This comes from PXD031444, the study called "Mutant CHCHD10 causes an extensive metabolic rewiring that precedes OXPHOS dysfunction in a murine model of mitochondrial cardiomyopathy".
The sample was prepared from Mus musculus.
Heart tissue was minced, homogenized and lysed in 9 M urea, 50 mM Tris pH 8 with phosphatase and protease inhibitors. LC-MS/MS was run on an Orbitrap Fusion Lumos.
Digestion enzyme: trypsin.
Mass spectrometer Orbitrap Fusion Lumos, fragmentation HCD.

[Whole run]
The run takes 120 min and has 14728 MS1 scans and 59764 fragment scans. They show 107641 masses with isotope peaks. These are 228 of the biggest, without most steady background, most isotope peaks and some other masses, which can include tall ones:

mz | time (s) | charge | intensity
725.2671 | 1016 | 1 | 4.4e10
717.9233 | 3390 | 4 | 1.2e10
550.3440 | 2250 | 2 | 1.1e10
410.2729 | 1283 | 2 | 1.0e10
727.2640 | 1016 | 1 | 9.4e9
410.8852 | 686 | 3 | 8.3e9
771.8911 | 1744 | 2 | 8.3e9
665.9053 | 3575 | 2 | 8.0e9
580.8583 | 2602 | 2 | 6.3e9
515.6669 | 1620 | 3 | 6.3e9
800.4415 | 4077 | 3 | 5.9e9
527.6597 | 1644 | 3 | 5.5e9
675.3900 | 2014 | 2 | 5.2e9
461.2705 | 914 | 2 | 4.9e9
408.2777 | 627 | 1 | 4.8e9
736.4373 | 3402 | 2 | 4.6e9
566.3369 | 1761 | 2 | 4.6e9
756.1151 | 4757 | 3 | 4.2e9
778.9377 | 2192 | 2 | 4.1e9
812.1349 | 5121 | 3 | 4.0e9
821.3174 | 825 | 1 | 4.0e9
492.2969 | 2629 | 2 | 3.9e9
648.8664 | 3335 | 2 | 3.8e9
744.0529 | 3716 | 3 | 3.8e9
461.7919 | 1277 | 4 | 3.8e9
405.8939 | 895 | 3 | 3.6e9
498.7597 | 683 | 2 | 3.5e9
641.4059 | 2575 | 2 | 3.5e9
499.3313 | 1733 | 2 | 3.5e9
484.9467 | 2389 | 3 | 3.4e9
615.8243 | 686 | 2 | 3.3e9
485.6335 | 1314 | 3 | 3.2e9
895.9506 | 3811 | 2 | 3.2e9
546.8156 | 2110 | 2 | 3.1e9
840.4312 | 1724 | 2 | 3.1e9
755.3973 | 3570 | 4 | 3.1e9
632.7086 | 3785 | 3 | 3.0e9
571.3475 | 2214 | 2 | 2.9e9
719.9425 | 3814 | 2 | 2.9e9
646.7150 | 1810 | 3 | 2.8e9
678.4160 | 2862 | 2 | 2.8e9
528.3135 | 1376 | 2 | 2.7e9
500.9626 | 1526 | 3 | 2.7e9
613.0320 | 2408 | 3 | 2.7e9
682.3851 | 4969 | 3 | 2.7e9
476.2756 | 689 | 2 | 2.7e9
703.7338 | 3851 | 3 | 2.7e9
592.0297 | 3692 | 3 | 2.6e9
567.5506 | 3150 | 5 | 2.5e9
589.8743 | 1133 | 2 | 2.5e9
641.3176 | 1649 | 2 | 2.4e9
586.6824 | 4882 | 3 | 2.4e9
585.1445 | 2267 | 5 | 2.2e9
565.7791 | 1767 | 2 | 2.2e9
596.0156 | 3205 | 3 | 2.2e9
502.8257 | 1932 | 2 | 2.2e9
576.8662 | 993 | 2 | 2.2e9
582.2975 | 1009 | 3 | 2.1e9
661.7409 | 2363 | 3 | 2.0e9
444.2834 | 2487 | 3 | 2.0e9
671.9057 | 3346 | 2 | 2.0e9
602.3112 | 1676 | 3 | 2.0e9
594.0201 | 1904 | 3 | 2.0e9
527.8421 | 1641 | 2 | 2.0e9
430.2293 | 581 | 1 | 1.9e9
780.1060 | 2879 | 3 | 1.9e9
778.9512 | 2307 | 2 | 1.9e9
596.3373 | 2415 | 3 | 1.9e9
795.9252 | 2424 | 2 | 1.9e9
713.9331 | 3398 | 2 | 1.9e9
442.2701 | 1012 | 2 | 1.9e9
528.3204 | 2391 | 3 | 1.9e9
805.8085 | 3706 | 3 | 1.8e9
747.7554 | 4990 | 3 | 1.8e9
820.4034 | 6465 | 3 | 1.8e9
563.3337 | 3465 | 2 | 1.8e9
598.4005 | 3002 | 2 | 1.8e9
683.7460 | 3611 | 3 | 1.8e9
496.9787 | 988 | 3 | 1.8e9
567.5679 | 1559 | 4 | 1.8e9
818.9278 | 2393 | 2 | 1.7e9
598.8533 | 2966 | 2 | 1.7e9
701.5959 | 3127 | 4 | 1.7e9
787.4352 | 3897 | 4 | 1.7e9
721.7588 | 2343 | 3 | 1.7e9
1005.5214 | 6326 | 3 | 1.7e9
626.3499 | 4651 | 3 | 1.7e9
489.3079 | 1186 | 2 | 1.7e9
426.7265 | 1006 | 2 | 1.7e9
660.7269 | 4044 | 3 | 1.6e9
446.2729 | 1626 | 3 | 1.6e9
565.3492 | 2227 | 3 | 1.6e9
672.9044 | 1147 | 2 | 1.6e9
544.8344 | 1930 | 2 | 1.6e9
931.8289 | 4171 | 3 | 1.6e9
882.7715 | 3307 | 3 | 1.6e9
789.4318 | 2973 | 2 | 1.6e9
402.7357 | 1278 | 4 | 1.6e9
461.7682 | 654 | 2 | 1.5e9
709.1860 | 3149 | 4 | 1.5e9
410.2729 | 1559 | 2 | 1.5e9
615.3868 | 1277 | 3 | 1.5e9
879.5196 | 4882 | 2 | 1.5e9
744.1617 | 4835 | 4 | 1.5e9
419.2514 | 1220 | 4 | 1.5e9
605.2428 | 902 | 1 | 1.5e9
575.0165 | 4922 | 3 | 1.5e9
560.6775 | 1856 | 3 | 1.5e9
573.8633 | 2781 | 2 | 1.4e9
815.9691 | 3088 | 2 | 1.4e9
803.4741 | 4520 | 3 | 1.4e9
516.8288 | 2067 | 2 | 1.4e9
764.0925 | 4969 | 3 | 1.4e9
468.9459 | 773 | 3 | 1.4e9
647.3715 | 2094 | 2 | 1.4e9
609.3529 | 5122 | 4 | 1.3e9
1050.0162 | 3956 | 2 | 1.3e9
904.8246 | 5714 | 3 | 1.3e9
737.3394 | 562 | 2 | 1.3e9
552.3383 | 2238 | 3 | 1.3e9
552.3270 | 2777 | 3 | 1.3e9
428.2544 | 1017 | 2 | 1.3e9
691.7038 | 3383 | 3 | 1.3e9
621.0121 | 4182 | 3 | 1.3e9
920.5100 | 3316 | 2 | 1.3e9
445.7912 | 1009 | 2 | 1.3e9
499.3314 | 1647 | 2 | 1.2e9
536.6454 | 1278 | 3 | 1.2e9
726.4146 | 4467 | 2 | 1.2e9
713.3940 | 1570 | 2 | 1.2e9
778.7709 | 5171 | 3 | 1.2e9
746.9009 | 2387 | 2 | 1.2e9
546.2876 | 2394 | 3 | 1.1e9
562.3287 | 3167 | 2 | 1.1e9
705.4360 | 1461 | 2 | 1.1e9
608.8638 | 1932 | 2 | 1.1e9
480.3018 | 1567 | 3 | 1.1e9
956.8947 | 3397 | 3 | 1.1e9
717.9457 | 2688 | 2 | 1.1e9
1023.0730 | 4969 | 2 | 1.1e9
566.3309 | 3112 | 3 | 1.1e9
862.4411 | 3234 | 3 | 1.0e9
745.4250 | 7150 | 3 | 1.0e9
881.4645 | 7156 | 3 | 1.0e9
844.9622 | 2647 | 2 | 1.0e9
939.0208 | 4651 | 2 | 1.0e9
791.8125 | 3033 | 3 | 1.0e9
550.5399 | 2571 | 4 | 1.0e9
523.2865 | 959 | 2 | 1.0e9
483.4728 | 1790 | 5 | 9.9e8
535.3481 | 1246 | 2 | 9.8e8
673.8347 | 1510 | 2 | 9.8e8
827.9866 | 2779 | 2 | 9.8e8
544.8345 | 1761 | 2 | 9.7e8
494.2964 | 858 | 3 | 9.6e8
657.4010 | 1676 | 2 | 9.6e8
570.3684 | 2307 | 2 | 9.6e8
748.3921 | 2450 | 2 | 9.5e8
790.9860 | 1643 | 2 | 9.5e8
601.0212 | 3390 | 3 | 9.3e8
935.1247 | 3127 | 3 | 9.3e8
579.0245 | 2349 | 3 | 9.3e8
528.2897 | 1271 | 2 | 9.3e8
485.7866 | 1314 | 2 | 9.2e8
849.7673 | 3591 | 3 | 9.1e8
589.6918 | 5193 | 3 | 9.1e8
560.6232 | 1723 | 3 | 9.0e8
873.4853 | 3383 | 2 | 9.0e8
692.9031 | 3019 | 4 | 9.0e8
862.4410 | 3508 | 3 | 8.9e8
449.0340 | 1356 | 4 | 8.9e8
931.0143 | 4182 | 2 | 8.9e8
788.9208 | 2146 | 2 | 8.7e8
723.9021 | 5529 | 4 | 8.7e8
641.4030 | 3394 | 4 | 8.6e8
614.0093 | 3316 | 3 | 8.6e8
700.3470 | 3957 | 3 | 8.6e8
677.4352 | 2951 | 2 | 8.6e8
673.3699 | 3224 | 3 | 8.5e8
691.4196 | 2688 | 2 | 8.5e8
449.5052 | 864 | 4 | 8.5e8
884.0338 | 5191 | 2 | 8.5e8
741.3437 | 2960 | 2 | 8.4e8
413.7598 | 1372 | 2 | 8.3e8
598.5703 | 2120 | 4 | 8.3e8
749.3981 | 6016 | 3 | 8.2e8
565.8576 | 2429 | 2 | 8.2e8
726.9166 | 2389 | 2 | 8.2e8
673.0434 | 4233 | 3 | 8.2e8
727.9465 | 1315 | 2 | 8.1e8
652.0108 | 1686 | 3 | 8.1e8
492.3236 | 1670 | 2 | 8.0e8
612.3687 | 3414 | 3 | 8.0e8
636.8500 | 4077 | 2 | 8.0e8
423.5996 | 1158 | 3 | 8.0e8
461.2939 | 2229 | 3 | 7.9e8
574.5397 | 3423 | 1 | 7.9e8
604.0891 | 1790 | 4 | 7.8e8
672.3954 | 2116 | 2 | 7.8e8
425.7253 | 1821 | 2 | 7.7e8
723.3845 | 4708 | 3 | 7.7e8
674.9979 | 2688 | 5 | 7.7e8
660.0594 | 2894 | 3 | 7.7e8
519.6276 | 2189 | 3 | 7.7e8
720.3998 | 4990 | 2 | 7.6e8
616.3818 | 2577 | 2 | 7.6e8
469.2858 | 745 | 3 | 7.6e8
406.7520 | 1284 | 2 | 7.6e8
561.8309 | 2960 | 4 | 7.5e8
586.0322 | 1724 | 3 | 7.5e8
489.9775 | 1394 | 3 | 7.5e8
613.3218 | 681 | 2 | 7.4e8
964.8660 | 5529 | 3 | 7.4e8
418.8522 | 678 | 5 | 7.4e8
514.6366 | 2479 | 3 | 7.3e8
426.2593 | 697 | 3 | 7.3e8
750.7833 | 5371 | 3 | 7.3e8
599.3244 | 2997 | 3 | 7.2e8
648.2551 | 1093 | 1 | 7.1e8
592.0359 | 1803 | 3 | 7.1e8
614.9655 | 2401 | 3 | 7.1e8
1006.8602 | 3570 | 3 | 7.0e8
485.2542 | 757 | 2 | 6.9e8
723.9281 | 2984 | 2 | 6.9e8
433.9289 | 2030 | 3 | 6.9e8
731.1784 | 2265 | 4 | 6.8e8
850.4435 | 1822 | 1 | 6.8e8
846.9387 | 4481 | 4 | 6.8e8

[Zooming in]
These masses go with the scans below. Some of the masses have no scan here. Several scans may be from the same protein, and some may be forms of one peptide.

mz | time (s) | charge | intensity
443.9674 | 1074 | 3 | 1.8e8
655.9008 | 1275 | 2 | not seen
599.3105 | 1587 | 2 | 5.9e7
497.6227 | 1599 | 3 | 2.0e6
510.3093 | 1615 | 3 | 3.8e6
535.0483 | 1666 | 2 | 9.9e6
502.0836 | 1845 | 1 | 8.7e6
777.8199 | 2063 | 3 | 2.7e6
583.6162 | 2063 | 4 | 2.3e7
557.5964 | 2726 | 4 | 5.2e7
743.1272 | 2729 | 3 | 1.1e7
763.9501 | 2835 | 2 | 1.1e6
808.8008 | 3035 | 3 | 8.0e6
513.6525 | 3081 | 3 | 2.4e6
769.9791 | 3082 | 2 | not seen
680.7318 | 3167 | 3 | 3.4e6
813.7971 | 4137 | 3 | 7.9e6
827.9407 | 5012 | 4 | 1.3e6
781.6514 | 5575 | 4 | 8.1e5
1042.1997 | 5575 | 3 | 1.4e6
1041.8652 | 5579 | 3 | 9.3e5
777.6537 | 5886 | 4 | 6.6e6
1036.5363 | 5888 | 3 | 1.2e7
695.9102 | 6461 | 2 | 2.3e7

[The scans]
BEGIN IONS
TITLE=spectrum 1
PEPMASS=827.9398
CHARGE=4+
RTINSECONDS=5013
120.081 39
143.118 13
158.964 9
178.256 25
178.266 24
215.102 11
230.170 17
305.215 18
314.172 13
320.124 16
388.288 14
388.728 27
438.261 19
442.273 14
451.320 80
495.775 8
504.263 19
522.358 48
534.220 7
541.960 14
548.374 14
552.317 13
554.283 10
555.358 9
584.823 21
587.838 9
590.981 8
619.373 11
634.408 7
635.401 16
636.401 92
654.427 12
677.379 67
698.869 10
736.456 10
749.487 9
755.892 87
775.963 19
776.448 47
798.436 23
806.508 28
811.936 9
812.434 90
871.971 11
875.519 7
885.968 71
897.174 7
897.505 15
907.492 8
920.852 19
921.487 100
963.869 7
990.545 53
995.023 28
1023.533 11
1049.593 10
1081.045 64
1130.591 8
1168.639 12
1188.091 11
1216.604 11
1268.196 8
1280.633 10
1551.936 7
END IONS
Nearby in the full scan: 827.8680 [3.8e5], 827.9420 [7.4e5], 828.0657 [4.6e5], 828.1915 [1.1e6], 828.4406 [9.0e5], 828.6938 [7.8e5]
Proposed peptide: (tmtpro)-HLVGGERDPMNLFAFGDVDGAGINAK(tmtpro)
Certainty: 99%
What each peak is: Imm-F at 120.081, int DV at 215.102, cleaved tag at 305.215, int FGD at 320.124, b1 at 442.273, y1 at 451.320, b11^3 at 504.263, y2 at 522.358, b12^3 at 541.960, b2 at 555.358, b8^2 at 584.823, b13^3 at 590.981, y3-NH3 at 619.373, y3 at 636.401, b3 at 654.427, b10^2 at 698.869, y4 at 749.487, b11^2 at 755.892, y5 at 806.508, b12^2 at 812.434, b13^2 at 885.968, b6 at 897.505, b14^2 at 921.487, b15^2 at 995.023, b16^2 at 1023.533, y8 at 1049.593, b17^2 at 1081.045, b8 at 1168.639, b19^2 at 1188.091, b20^2 at 1216.604, b22^2 at 1280.633

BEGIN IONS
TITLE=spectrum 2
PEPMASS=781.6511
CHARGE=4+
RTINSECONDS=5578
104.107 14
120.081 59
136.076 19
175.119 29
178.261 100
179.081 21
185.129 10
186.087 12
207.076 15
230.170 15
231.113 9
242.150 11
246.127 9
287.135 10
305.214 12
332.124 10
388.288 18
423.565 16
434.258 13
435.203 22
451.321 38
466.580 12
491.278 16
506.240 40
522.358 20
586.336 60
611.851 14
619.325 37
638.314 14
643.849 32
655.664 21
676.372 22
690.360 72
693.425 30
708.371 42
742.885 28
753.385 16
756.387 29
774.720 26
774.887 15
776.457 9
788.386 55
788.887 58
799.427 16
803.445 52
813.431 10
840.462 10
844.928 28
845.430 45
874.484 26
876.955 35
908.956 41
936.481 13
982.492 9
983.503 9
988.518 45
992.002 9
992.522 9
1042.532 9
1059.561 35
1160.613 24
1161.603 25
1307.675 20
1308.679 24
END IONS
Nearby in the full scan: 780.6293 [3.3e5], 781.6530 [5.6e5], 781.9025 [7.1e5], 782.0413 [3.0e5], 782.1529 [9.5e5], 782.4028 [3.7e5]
Proposed peptide: (tmtpro)-EGM(ox)TK(tmtpro)DEC(cam)LQFTANALALAMER
Certainty: 99%
What each peak is: Imm-F at 120.081, y1 at 175.119, int AL at 185.129, int AN at 186.087, int LQ at 242.150, y2-NH3 at 287.135, cleaved tag at 305.214, b1 at 434.258, y3 at 435.203, b2 at 491.278, y4 at 506.240, b5^2 at 586.336, y5 at 619.325, b3 at 638.314, b6^2 at 643.849, y6 at 690.360, b7^2 at 708.371, b8^2 at 788.386, b8^2 isotope at 788.887, y7 at 803.445, b9^2 at 844.928, b9^2 isotope at 845.430, y8 at 874.484, b10^2 at 908.956, b11^2 at 982.492, y9 at 988.518, y10-NH3 at 1042.532, y10 at 1059.561, y11 at 1160.613, y12 at 1307.675, y12 isotope at 1308.679

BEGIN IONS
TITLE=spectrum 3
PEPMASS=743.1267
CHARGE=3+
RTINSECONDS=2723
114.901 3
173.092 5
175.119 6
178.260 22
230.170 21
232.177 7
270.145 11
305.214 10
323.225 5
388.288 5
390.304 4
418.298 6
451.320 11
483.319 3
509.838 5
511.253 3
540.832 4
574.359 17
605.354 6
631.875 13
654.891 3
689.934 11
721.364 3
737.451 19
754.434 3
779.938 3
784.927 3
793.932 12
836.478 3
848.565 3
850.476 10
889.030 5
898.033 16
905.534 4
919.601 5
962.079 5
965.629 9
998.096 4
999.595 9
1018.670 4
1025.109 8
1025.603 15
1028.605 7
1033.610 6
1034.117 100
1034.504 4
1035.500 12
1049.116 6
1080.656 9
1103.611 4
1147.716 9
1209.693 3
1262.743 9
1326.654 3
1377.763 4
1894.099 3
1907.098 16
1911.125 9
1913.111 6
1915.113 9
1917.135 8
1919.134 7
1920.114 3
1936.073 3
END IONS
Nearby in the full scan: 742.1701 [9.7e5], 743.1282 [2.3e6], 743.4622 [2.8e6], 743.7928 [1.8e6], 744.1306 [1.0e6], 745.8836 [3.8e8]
Proposed peptide: (tmtpro)-LK(tmtpro)DDEVAQLRK(tmtpro)
Certainty: 99%
What each peak is: cleaved tag at 305.214, a1 at 390.304, b1 at 418.298, y1 at 451.320, b3^2 at 483.319, y6^2 at 509.838, b4^2 at 540.832, y7^2 at 574.359, b5^2 at 605.354, y8^2 at 631.875, b6^2 at 654.891, parent-NH3^3 at 737.451, b8^2 at 754.434, y4 at 848.565, b10^2 at 889.030, y10^2 at 905.534, y5 at 919.601, b3 at 965.629, y6 at 1018.670, b4 at 1080.656, y7 at 1147.716, b5 at 1209.693, y8 at 1262.743, y9 at 1377.763

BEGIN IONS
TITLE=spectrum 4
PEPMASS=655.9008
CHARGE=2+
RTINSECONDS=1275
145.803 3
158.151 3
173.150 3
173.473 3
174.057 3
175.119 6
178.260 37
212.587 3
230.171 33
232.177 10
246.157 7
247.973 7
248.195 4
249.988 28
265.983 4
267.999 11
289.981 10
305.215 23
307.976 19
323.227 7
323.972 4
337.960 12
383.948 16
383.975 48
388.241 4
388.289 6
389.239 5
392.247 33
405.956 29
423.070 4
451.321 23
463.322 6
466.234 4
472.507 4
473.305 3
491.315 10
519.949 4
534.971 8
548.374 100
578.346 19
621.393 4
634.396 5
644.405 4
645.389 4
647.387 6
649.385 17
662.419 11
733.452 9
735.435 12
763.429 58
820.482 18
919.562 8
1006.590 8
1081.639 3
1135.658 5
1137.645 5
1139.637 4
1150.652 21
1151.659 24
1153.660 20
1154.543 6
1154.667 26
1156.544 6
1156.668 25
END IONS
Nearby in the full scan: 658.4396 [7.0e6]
Proposed peptide: (tmtpro)-SVSANPK(tmtpro)
Certainty: 99%
What each peak is: cleaved tag at 305.215, b1 at 392.247, y1 at 451.321, a2 at 463.322, b2-H2O at 473.305, b2 at 491.315, y2 at 548.374, b3 at 578.346, a4 at 621.393, y3-H2O at 644.405, y3-NH3 at 645.389, parent-NH3^2 at 647.387, b4 at 649.385, y3 at 662.419, y4 at 733.452, a5 at 735.435, b5 at 763.429, y5 at 820.482, y6 at 919.562

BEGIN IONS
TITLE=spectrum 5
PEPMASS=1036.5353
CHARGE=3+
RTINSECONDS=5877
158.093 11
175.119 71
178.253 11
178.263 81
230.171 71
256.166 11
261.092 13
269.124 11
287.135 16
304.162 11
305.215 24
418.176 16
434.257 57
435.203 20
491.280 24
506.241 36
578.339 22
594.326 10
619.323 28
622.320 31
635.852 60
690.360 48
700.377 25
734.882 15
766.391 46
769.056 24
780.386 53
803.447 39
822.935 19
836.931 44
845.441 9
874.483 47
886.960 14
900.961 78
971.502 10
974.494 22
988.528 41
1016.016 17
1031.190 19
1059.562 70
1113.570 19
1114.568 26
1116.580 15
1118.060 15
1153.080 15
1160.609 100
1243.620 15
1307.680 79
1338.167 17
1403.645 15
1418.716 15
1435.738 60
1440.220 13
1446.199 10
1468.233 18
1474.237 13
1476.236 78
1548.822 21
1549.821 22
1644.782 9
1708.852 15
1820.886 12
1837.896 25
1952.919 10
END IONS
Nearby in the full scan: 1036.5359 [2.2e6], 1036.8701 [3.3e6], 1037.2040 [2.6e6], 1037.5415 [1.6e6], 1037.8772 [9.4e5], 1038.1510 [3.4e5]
Compared with scan 2, this peptide measures about 15.99 Da lighter. Shared peaks include scan 2's y5, y6, y7, y8, y9, y10, y11 and y12. Moved by the same mass, divided by the ion's charge: scan 2's b3 to 622.320, b5^2 to 578.339, b6^2 to 635.852, b7^2 to 700.377, b8^2 to 780.386.
Proposed peptide: (tmtpro)-EGMTK(tmtpro)DEC(cam)LQFTANALALAMER
Certainty: 99%
What each peak is: y1-NH3 at 158.093, y1 at 175.119, int ALA at 256.166, int ME at 261.092, y2-NH3 at 287.135, y2 at 304.162, cleaved tag at 305.215, y3-NH3 at 418.176, b1 at 434.257, y3 at 435.203, b2 at 491.280, y4 at 506.241, b5^2 at 578.339, a3 at 594.326, y5 at 619.323, b3 at 622.320, b6^2 at 635.852, y6 at 690.360, b7^2 at 700.377, b8^2 at 780.386, y7 at 803.447, b9^2 at 836.931, y8 at 874.483, b10^2 at 900.961, y9-NH3 at 971.502, b11^2 at 974.494, y9 at 988.528, b12-H2O^2 at 1016.016, y10 at 1059.562, b15^2 at 1153.080, y11 at 1160.609, y12 at 1307.680, y13-NH3 at 1418.716, y13 at 1435.738, y14 at 1548.822, y14 isotope at 1549.821, y15 at 1708.852, y16 at 1837.896, y17 at 1952.919

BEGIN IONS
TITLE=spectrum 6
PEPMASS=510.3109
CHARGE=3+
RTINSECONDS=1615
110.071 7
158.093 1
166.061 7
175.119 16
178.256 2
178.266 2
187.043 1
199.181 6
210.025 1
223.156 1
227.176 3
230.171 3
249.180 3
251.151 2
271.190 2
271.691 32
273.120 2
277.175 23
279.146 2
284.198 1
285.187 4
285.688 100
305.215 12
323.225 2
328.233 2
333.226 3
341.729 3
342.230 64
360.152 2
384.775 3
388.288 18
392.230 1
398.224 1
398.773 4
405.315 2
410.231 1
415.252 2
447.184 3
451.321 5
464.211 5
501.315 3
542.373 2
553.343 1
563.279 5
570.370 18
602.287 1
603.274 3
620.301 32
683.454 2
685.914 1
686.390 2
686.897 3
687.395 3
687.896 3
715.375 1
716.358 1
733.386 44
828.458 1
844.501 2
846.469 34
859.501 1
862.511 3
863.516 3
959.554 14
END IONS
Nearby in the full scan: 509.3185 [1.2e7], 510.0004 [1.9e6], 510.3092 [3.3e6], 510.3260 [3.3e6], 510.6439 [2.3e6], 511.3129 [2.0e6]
Proposed peptide: (tmtpro)-KHLIIGVSSDR
Certainty: 90%
Could also be: K(tmtpro)HLIIGVSSDR, probability 10%
The site of the modification is ambiguous.
What each peak is for the first candidate: Imm-H at 110.071, y1-NH3 at 158.093, y1 at 175.119, int LI-CO at 199.181, int HL-CO at 223.156, int LI at 227.176, int HL at 251.151, y2-NH3 at 273.120, b2-NH3^2 at 277.175, int IIG at 284.198, b2^2 at 285.688, cleaved tag at 305.215, b3-H2O^2 at 333.226, b3^2 at 342.230, y3-NH3 at 360.152, b4^2 at 398.773, a1 at 405.315, y4-NH3 at 447.184, y4 at 464.211, a2 at 542.373, b2-NH3 at 553.343, y5 at 563.279, b2 at 570.370, y6-H2O at 602.287, y6-NH3 at 603.274, y6 at 620.301, b3 at 683.454, y7-H2O at 715.375, y7-NH3 at 716.358, y7 at 733.386, y8-H2O at 828.458, y8 at 846.469, y9 at 959.554

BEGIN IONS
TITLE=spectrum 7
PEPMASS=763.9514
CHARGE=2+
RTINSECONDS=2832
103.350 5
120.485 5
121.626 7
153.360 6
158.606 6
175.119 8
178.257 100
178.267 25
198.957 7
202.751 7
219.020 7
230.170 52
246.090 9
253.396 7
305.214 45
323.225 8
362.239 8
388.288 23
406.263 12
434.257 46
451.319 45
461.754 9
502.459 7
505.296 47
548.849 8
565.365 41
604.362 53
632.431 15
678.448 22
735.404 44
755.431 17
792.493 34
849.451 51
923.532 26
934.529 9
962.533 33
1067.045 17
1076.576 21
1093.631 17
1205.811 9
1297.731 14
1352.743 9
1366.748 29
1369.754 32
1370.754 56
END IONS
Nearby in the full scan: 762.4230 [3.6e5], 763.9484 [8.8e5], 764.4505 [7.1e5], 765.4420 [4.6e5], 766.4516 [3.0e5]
Proposed peptide: (tmtpro)-EAVMNINK(tmtpro)
Certainty: 99%
What each peak is: int MN at 246.090, cleaved tag at 305.214, a1 at 406.263, b1 at 434.257, y1 at 451.319, b2 at 505.296, y2 at 565.365, b3 at 604.362, y3 at 678.448, b4 at 735.404, parent-NH3^2 at 755.431, y4 at 792.493, b5 at 849.451, y5 at 923.532, b6 at 962.533, b7 at 1076.576, y7 at 1093.631

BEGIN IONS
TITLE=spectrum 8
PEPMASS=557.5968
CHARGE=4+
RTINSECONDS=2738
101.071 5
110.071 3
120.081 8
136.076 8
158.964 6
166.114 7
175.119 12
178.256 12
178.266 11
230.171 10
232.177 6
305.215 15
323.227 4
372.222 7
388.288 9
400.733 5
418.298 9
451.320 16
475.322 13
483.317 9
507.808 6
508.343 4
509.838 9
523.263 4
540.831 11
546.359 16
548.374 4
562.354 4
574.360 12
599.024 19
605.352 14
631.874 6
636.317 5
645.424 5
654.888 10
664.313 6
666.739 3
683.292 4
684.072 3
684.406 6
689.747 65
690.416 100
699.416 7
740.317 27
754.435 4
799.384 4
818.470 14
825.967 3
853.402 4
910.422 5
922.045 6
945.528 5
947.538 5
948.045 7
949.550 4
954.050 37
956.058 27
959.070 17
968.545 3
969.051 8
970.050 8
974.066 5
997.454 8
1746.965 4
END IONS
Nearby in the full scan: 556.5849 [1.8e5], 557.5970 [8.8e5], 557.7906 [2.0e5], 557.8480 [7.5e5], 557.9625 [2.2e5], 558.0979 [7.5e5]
The same neutral mass as scan 3, at another charge and at about the same time. Shared peaks include that scan's b4^2, b5^2, b6^2, b8^2, y1, y6^2, y7^2 and y8^2.
Proposed peptide: (tmtpro)-LK(tmtpro)DDEVAQLRK(tmtpro)
Certainty: 99%
What each peak is: Imm-Q at 101.071, cleaved tag at 305.215, b1 at 418.298, y1 at 451.320, b3^2 at 483.317, y6^2 at 509.838, b4^2 at 540.831, y7^2 at 574.360, b5^2 at 605.352, y8^2 at 631.874, b6^2 at 654.888, b8^2 at 754.435

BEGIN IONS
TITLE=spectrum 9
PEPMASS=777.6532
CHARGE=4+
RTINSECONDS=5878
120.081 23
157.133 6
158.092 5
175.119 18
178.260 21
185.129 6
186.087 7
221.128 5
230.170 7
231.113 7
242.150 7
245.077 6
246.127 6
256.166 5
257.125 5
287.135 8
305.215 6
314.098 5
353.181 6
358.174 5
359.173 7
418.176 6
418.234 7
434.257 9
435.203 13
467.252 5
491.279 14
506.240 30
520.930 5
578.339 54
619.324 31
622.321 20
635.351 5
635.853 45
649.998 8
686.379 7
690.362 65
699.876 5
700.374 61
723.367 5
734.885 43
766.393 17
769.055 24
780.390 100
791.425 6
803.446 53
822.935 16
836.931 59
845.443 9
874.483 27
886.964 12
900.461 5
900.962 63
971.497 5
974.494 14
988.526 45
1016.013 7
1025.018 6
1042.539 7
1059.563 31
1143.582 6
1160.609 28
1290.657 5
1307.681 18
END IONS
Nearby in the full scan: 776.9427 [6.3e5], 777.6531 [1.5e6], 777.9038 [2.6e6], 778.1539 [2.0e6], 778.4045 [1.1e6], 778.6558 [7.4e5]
Same neutral mass as scan 5, in a different charge state and at about the same time. The peaks in common include scan 5's y5, y6, y7, y8, y9, y10, y11 and y12.
Proposed peptide: (tmtpro)-EGMTK(tmtpro)DEC(cam)LQFTANALALAMER
Certainty: 99%
What each peak is: Imm-F at 120.081, int AL-CO at 157.133, y1-NH3 at 158.092, y1 at 175.119, int AL at 185.129, int AN at 186.087, int LQ at 242.150, int DE at 245.077, int ALA at 256.166, int ANA at 257.125, y2-NH3 at 287.135, cleaved tag at 305.215, int TANA at 358.174, y3-NH3 at 418.176, b1 at 434.257, y3 at 435.203, b2 at 491.279, y4 at 506.240, b5^2 at 578.339, y5 at 619.324, b3 at 622.321, b6^2 at 635.853, y6 at 690.362, b7^2 at 700.374, b4 at 723.367, b8^2 at 780.390, y7 at 803.446, b9^2 at 836.931, y8 at 874.483, b10^2 at 900.962, y9-NH3 at 971.497, b11^2 at 974.494, y9 at 988.526, b12-H2O^2 at 1016.013, b12^2 at 1025.018, y10-NH3 at 1042.539, y10 at 1059.563, y11-NH3 at 1143.582, y11 at 1160.609, y12-NH3 at 1290.657, y12 at 1307.681

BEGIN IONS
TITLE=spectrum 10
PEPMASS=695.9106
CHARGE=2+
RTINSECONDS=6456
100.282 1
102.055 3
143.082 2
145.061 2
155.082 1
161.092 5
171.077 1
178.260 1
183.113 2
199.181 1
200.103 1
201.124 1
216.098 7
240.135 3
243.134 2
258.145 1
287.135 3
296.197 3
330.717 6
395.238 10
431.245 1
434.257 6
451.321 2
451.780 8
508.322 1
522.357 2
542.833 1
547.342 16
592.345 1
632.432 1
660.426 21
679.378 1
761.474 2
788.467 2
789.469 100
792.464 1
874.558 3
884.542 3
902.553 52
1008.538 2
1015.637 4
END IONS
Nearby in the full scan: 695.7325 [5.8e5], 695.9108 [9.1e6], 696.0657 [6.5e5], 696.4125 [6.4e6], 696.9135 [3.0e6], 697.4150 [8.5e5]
Proposed peptide: (tmtpro)-ELIEIISGAAA
Certainty: 99%
What each peak is: Imm-E at 102.055, y2-H2O at 143.082, int SG at 145.061, y2 at 161.092, int IS-H2O at 183.113, int GAA at 200.103, int IS at 201.124, int SGA at 216.098, int ISG-H2O at 240.135, int IE at 243.134, int ISG at 258.145, int SGAA at 287.135, b1 at 434.257, b2 at 547.342, a3 at 632.432, b3 at 660.426, a4 at 761.474, b4 at 789.469, a5 at 874.558, b5-H2O at 884.542, b5 at 902.553, b6 at 1015.637

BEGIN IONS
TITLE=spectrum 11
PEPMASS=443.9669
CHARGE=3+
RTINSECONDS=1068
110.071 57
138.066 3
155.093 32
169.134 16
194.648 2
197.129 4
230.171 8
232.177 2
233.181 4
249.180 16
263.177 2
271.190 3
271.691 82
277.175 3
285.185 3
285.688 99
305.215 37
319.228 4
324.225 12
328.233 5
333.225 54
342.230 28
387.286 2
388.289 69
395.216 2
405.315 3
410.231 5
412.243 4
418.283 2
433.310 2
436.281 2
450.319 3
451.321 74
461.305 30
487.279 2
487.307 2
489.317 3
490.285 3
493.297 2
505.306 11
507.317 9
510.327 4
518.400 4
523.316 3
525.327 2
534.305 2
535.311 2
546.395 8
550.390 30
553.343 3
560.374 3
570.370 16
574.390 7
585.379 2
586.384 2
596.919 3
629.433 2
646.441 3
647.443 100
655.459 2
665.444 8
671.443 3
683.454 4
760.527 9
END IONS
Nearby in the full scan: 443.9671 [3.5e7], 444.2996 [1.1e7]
Proposed peptide: (tmtpro)-LPAPPVK(tmtpro)
Certainty: 85%
What each peak is: cleaved tag at 305.215, y3^2 at 324.225, y1-H2O at 433.310, y1 at 451.321, y2 at 550.390, b3 at 586.384, y3-H2O at 629.433, y3 at 647.443, parent^2 at 665.444

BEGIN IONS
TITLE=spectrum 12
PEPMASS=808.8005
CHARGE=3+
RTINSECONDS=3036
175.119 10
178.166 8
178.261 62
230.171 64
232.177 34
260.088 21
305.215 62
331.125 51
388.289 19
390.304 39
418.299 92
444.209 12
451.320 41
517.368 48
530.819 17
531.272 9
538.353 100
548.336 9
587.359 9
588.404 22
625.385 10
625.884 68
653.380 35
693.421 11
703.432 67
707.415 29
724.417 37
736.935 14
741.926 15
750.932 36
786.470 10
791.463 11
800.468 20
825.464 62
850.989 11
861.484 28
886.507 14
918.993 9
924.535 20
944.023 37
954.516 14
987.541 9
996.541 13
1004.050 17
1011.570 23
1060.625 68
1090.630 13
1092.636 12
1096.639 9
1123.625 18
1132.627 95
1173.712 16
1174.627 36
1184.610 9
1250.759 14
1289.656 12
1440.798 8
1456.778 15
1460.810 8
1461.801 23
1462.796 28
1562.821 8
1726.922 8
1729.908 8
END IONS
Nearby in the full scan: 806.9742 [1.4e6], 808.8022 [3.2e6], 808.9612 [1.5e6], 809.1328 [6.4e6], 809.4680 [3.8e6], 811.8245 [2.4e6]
Proposed peptide: (tmtpro)-IVADK(tmtpro)DYSVTAN(deam)SK(tmtpro)
Certainty: 99%
What each peak is: cleaved tag at 305.215, a1 at 390.304, b1 at 418.299, y1 at 451.320, b2 at 517.368, y2 at 538.353, int DK(tmtpro) at 548.336, b3 at 588.404, b6^2 at 625.884, y3 at 653.380, b4 at 703.432, b7^2 at 707.415, y4 at 724.417, b8-H2O^2 at 741.926, b8^2 at 750.932, b9-H2O^2 at 791.463, b9^2 at 800.468, y5 at 825.464, b10^2 at 850.989, y10^2 at 861.484, b11^2 at 886.507, y11^2 at 918.993, y6 at 924.535, b12^2 at 944.023, y12^2 at 954.516, b13^2 at 987.541, y13^2 at 1004.050, y7 at 1011.570, y8 at 1174.627, b6 at 1250.759, y9 at 1289.656

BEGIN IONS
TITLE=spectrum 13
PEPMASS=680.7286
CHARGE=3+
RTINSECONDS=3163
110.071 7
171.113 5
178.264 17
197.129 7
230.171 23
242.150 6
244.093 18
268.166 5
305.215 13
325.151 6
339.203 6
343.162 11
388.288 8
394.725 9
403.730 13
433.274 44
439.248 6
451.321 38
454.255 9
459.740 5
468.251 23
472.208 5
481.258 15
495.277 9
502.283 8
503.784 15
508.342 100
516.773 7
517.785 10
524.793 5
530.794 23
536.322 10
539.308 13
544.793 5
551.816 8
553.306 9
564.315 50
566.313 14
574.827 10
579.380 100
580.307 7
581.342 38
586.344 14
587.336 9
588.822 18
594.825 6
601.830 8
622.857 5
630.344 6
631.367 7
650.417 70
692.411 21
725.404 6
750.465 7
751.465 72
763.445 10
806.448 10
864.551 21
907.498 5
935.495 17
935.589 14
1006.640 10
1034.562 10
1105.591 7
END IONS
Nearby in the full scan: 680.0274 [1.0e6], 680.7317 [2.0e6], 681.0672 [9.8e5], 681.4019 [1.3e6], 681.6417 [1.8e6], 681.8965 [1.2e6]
Proposed peptide: QMK(tmtpro)NEVAALTAAGK(tmtpro)
Certainty: 99%
What each peak is: int VA at 171.113, int VAA at 242.150, int NE at 244.093, cleaved tag at 305.215, int NEV-H2O at 325.151, int NEV at 343.162, b4-H2O^2 at 394.725, b4^2 at 403.730, y1 at 451.321, b5-NH3^2 at 459.740, b5^2 at 468.251, y2 at 508.342, b6^2 at 517.785, b7-NH3^2 at 544.793, b7^2 at 553.306, y3 at 579.380, b8-NH3^2 at 580.307, b8^2 at 588.822, y4 at 650.417, b3 at 692.411, y5 at 751.465, b4 at 806.448, y6 at 864.551, a5 at 907.498, b5 at 935.495, y7 at 935.589, b6 at 1034.562

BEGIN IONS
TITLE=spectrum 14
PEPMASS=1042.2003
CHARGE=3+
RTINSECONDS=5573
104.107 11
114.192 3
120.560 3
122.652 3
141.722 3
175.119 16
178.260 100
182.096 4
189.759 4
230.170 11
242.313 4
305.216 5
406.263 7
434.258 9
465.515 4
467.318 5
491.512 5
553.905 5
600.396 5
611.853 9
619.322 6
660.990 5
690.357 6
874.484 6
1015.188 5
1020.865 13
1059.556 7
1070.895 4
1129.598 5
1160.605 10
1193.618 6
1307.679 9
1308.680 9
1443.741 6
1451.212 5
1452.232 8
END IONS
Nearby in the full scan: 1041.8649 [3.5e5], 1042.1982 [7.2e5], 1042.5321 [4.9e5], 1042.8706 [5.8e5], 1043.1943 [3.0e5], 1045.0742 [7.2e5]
Proposed peptide: (tmtpro)-EGM(ox)TK(tmtpro)DEC(cam)LQFTANALALAMER with an M+1 precursor
Certainty: 90%
What each peak is: y1 at 175.119, cleaved tag at 305.216, a1 at 406.263, b1 at 434.258, y5 at 619.322, y6 at 690.357, y8 at 874.484, y10 at 1059.556, y11 at 1160.605, y12 at 1307.679, y12 isotope at 1308.680

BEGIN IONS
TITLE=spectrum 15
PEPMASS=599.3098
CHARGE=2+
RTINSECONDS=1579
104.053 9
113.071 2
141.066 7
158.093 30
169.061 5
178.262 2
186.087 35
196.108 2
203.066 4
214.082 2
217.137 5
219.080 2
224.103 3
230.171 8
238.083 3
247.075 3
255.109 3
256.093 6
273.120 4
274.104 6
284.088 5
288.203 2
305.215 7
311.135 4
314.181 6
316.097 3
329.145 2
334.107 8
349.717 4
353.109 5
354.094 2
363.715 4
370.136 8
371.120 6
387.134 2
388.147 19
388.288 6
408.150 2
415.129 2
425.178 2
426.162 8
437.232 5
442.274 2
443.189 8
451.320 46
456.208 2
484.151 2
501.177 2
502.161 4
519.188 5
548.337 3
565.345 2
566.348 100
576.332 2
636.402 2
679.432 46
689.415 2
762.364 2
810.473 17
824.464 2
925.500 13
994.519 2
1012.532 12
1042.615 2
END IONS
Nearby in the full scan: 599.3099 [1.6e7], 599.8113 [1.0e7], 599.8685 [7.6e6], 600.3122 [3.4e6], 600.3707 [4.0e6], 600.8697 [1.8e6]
Proposed peptide: NASDMIDK(tmtpro)
Certainty: 99%
What each peak is: Imm-M at 104.053, a2 at 158.093, b2-NH3 at 169.061, b2 at 186.087, int SD at 203.066, int DM-CO at 219.080, int DM at 247.075, b3-H2O at 255.109, b3-NH3 at 256.093, b3 at 273.120, int ASD at 274.104, cleaved tag at 305.215, int SDM-H2O at 316.097, int SDM at 334.107, b4-H2O at 370.136, b4-NH3 at 371.120, b4 at 388.147, y1 at 451.320, b5-H2O at 501.177, b5-NH3 at 502.161, b5 at 519.188, y2-H2O at 548.337, y2 at 566.348, y3 at 679.432, y4 at 810.473, y5 at 925.500, y6-H2O at 994.519, y6 at 1012.532

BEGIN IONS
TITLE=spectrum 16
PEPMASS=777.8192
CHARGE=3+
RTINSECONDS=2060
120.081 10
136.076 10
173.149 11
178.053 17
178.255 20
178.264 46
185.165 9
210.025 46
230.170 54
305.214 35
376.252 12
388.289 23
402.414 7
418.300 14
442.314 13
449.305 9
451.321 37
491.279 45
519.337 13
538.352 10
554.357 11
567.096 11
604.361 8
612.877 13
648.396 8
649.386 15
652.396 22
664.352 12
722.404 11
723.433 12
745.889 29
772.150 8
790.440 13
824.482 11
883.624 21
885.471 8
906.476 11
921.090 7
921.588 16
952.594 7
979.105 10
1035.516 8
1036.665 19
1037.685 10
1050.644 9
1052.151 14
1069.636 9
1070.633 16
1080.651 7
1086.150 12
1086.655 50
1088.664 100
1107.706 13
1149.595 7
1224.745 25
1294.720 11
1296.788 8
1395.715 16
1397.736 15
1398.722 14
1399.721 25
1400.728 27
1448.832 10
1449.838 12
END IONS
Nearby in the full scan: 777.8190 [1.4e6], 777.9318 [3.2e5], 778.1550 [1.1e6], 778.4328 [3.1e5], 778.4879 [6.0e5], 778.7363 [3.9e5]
Proposed peptide: (tmtpro)-ADIK(tmtpro)APEDK(tmtpro)K(tmtpro)
Certainty: 99%
What each peak is: cleaved tag at 305.214, b1 at 376.252, y2^2 at 442.314, y1 at 451.321, b2 at 491.279, b5^2 at 554.357, b3 at 604.361, y5^2 at 612.877, y6^2 at 648.396, parent-NH3^3 at 772.150, y2 at 883.624, y8^2 at 921.090, y8^2 isotope at 921.588, b4 at 1036.665, b5 at 1107.706, y5 at 1224.745, b8 at 1448.832, b8 isotope at 1449.838

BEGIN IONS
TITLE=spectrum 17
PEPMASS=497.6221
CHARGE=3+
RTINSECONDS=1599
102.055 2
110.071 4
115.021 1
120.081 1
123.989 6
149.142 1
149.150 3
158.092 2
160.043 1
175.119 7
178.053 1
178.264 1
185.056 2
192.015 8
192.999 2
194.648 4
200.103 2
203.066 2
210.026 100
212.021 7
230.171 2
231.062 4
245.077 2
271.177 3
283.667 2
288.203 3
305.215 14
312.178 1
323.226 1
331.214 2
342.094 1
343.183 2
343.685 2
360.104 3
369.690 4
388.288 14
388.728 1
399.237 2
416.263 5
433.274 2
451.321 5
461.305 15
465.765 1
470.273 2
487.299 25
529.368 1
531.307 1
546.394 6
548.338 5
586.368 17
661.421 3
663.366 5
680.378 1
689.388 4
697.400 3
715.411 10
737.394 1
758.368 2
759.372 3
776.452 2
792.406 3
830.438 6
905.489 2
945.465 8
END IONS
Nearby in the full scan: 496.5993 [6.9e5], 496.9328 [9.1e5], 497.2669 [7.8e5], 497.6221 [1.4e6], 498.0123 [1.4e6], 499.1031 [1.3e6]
Proposed peptide: LK(tmtpro)DDEVAQLR
Certainty: 99%
What each peak is: Imm-E at 102.055, y1-NH3 at 158.092, y1 at 175.119, y2-NH3 at 271.177, y2 at 288.203, cleaved tag at 305.215, b3^2 at 331.214, int DDE-H2O at 342.094, int DDE at 360.104, b4^2 at 388.728, y3-NH3 at 399.237, y3 at 416.263, y4-NH3 at 470.273, y4 at 487.299, b2-NH3 at 529.368, b2 at 546.394, y5 at 586.368, b3 at 661.421, int K(tmtpro)DD at 663.366, y9-H2O^2 at 680.378, y9^2 at 689.388, y6-H2O at 697.400, y6 at 715.411, b4 at 776.452, int K(tmtpro)DDE at 792.406, y7 at 830.438, b5 at 905.489, y8 at 945.465

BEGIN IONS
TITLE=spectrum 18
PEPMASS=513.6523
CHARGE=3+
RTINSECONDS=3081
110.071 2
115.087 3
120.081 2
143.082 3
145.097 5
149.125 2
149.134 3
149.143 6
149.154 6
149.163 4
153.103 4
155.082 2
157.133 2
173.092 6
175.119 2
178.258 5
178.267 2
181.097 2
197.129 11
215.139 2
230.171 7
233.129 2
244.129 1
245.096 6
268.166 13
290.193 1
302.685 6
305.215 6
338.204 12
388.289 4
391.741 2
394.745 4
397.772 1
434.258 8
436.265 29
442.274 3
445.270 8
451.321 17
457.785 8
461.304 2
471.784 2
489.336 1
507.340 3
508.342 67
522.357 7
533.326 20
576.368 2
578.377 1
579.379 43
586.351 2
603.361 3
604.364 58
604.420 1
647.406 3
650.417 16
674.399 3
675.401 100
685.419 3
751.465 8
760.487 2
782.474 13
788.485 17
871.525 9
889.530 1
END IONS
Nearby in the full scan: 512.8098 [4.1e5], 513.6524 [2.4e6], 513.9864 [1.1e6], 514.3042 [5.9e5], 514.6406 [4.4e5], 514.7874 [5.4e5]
Against scan 13, the neutral mass is about 501.23 Da lighter. Recurring here: scan 13's y1, y2, y3, y4 and y5. Shifted by that mass: that scan's b5 to 434.258 (b1 here), b6 to 533.326 (b2 here).
Proposed peptide: (tmtpro)-EVAALTAAGK(tmtpro)
Certainty: 99%
What each peak is: int AA-CO at 115.087, int AA at 143.082, int TA-CO at 145.097, int TA-H2O at 155.082, int TA at 173.092, int LT-H2O at 197.129, int LT at 215.139, int TAA at 244.129, y3^2 at 290.193, cleaved tag at 305.215, b1 at 434.258, y1 at 451.321, y2 at 508.342, b2 at 533.326, a3 at 576.368, y3 at 579.379, b3-H2O at 586.351, b3 at 604.364, a4 at 647.406, y4 at 650.417, b4 at 675.401, y5 at 751.465, a5 at 760.487, b5 at 788.485, b6-H2O at 871.525, b6 at 889.530

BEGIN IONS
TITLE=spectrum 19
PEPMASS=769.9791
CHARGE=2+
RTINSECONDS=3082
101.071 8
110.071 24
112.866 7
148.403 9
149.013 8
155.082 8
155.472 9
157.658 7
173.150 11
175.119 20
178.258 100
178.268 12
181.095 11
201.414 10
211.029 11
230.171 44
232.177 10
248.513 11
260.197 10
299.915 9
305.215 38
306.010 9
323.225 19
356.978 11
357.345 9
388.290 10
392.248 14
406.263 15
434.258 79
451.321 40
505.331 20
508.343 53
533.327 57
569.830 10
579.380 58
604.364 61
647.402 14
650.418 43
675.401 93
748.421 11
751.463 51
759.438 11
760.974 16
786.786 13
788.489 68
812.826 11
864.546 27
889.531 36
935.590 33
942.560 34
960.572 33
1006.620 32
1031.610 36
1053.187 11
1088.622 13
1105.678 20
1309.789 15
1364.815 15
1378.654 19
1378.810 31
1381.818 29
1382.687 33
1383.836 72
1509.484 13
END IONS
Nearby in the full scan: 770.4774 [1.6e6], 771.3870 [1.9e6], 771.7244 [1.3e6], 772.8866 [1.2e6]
Same neutral mass as scan 18, at another charge and at about the same time. Recurring here: scan 18's b4, b5, b6, y1, y2, y3, y4 and y5.
Proposed peptide: (tmtpro)-EVAALTAAGK(tmtpro)
Certainty: 99%
What each peak is: cleaved tag at 305.215, a1 at 406.263, b1 at 434.258, y1 at 451.321, a2 at 505.331, y2 at 508.343, b2 at 533.327, y3 at 579.380, b3 at 604.364, a4 at 647.402, y4 at 650.418, b4 at 675.401, y5 at 751.463, parent-H2O^2 at 760.974, b5 at 788.489, y6 at 864.546, b6 at 889.531, y7 at 935.590, b7-H2O at 942.560, b7 at 960.572, y8 at 1006.620, b8 at 1031.610, b9 at 1088.622

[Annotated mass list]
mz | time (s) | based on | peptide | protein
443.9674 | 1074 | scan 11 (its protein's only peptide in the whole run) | (tmtpro)-LPAPPVK(tmtpro) | Myrip (rests on one peptide)
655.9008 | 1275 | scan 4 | (tmtpro)-SVSANPK(tmtpro) | Mark2
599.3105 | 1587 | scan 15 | NASDMIDK(tmtpro) | Atp5f1c
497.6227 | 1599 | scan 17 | LK(tmtpro)DDEVAQLR | Ldhb
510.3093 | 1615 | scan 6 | (tmtpro)-KHLIIGVSSDR (site uncertain) | Atp5f1c
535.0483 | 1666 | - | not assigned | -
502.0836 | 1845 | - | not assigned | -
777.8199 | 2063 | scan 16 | (tmtpro)-ADIK(tmtpro)APEDK(tmtpro)K(tmtpro) | Atp5f1c
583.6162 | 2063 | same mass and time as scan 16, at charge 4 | (tmtpro)-ADIK(tmtpro)APEDK(tmtpro)K(tmtpro) | Atp5f1c
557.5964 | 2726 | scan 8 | (tmtpro)-LK(tmtpro)DDEVAQLRK(tmtpro) | Ldhb
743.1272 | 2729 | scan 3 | (tmtpro)-LK(tmtpro)DDEVAQLRK(tmtpro) | Ldhb
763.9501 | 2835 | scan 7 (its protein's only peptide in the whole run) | (tmtpro)-EAVMNINK(tmtpro) | Pros1 (rests on one peptide)
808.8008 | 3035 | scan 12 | (tmtpro)-IVADK(tmtpro)DYSVTAN(deam)SK(tmtpro) | Ldhb
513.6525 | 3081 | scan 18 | (tmtpro)-EVAALTAAGK(tmtpro) | Atp5f1c
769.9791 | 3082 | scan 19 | (tmtpro)-EVAALTAAGK(tmtpro) | Atp5f1c
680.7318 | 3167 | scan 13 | QMK(tmtpro)NEVAALTAAGK(tmtpro) | Atp5f1c
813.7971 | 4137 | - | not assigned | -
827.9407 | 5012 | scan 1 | (tmtpro)-HLVGGERDPMNLFAFGDVDGAGINAK(tmtpro) | Nhlrc2
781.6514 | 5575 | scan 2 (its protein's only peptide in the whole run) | (tmtpro)-EGM(ox)TK(tmtpro)DEC(cam)LQFTANALALAMER | Psmb6 (rests on one peptide)
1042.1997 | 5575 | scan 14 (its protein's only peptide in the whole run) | (tmtpro)-EGM(ox)TK(tmtpro)DEC(cam)LQFTANALALAMER with an M+1 precursor | Psmb6 (rests on one peptide)
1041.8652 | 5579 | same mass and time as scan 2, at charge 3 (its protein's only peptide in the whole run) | (tmtpro)-EGM(ox)TK(tmtpro)DEC(cam)LQFTANALALAMER | Psmb6 (rests on one peptide)
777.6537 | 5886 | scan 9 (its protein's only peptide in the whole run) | (tmtpro)-EGMTK(tmtpro)DEC(cam)LQFTANALALAMER | Psmb6 (rests on one peptide)
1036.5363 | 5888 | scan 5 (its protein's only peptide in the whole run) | (tmtpro)-EGMTK(tmtpro)DEC(cam)LQFTANALALAMER | Psmb6 (rests on one peptide)
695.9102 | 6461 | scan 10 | (tmtpro)-ELIEIISGAAA | Atp5f1c

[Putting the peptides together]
- Scans 3, 8, 12 and 17: 3 peptides of L-lactate dehydrogenase B chain (Ldhb, P16125). These scans cover residues 78-91 and 309-319 of its 334 residues.
- Scans 6, 10, 13, 15, 16, 18 and 19: 6 peptides of ATP synthase F(1) complex subunit gamma, mitochondrial (Atp5f1c, Q91VR2). These scans cover residues 80-100, 113-126, 263-270 and 286-296 of its 298 residues.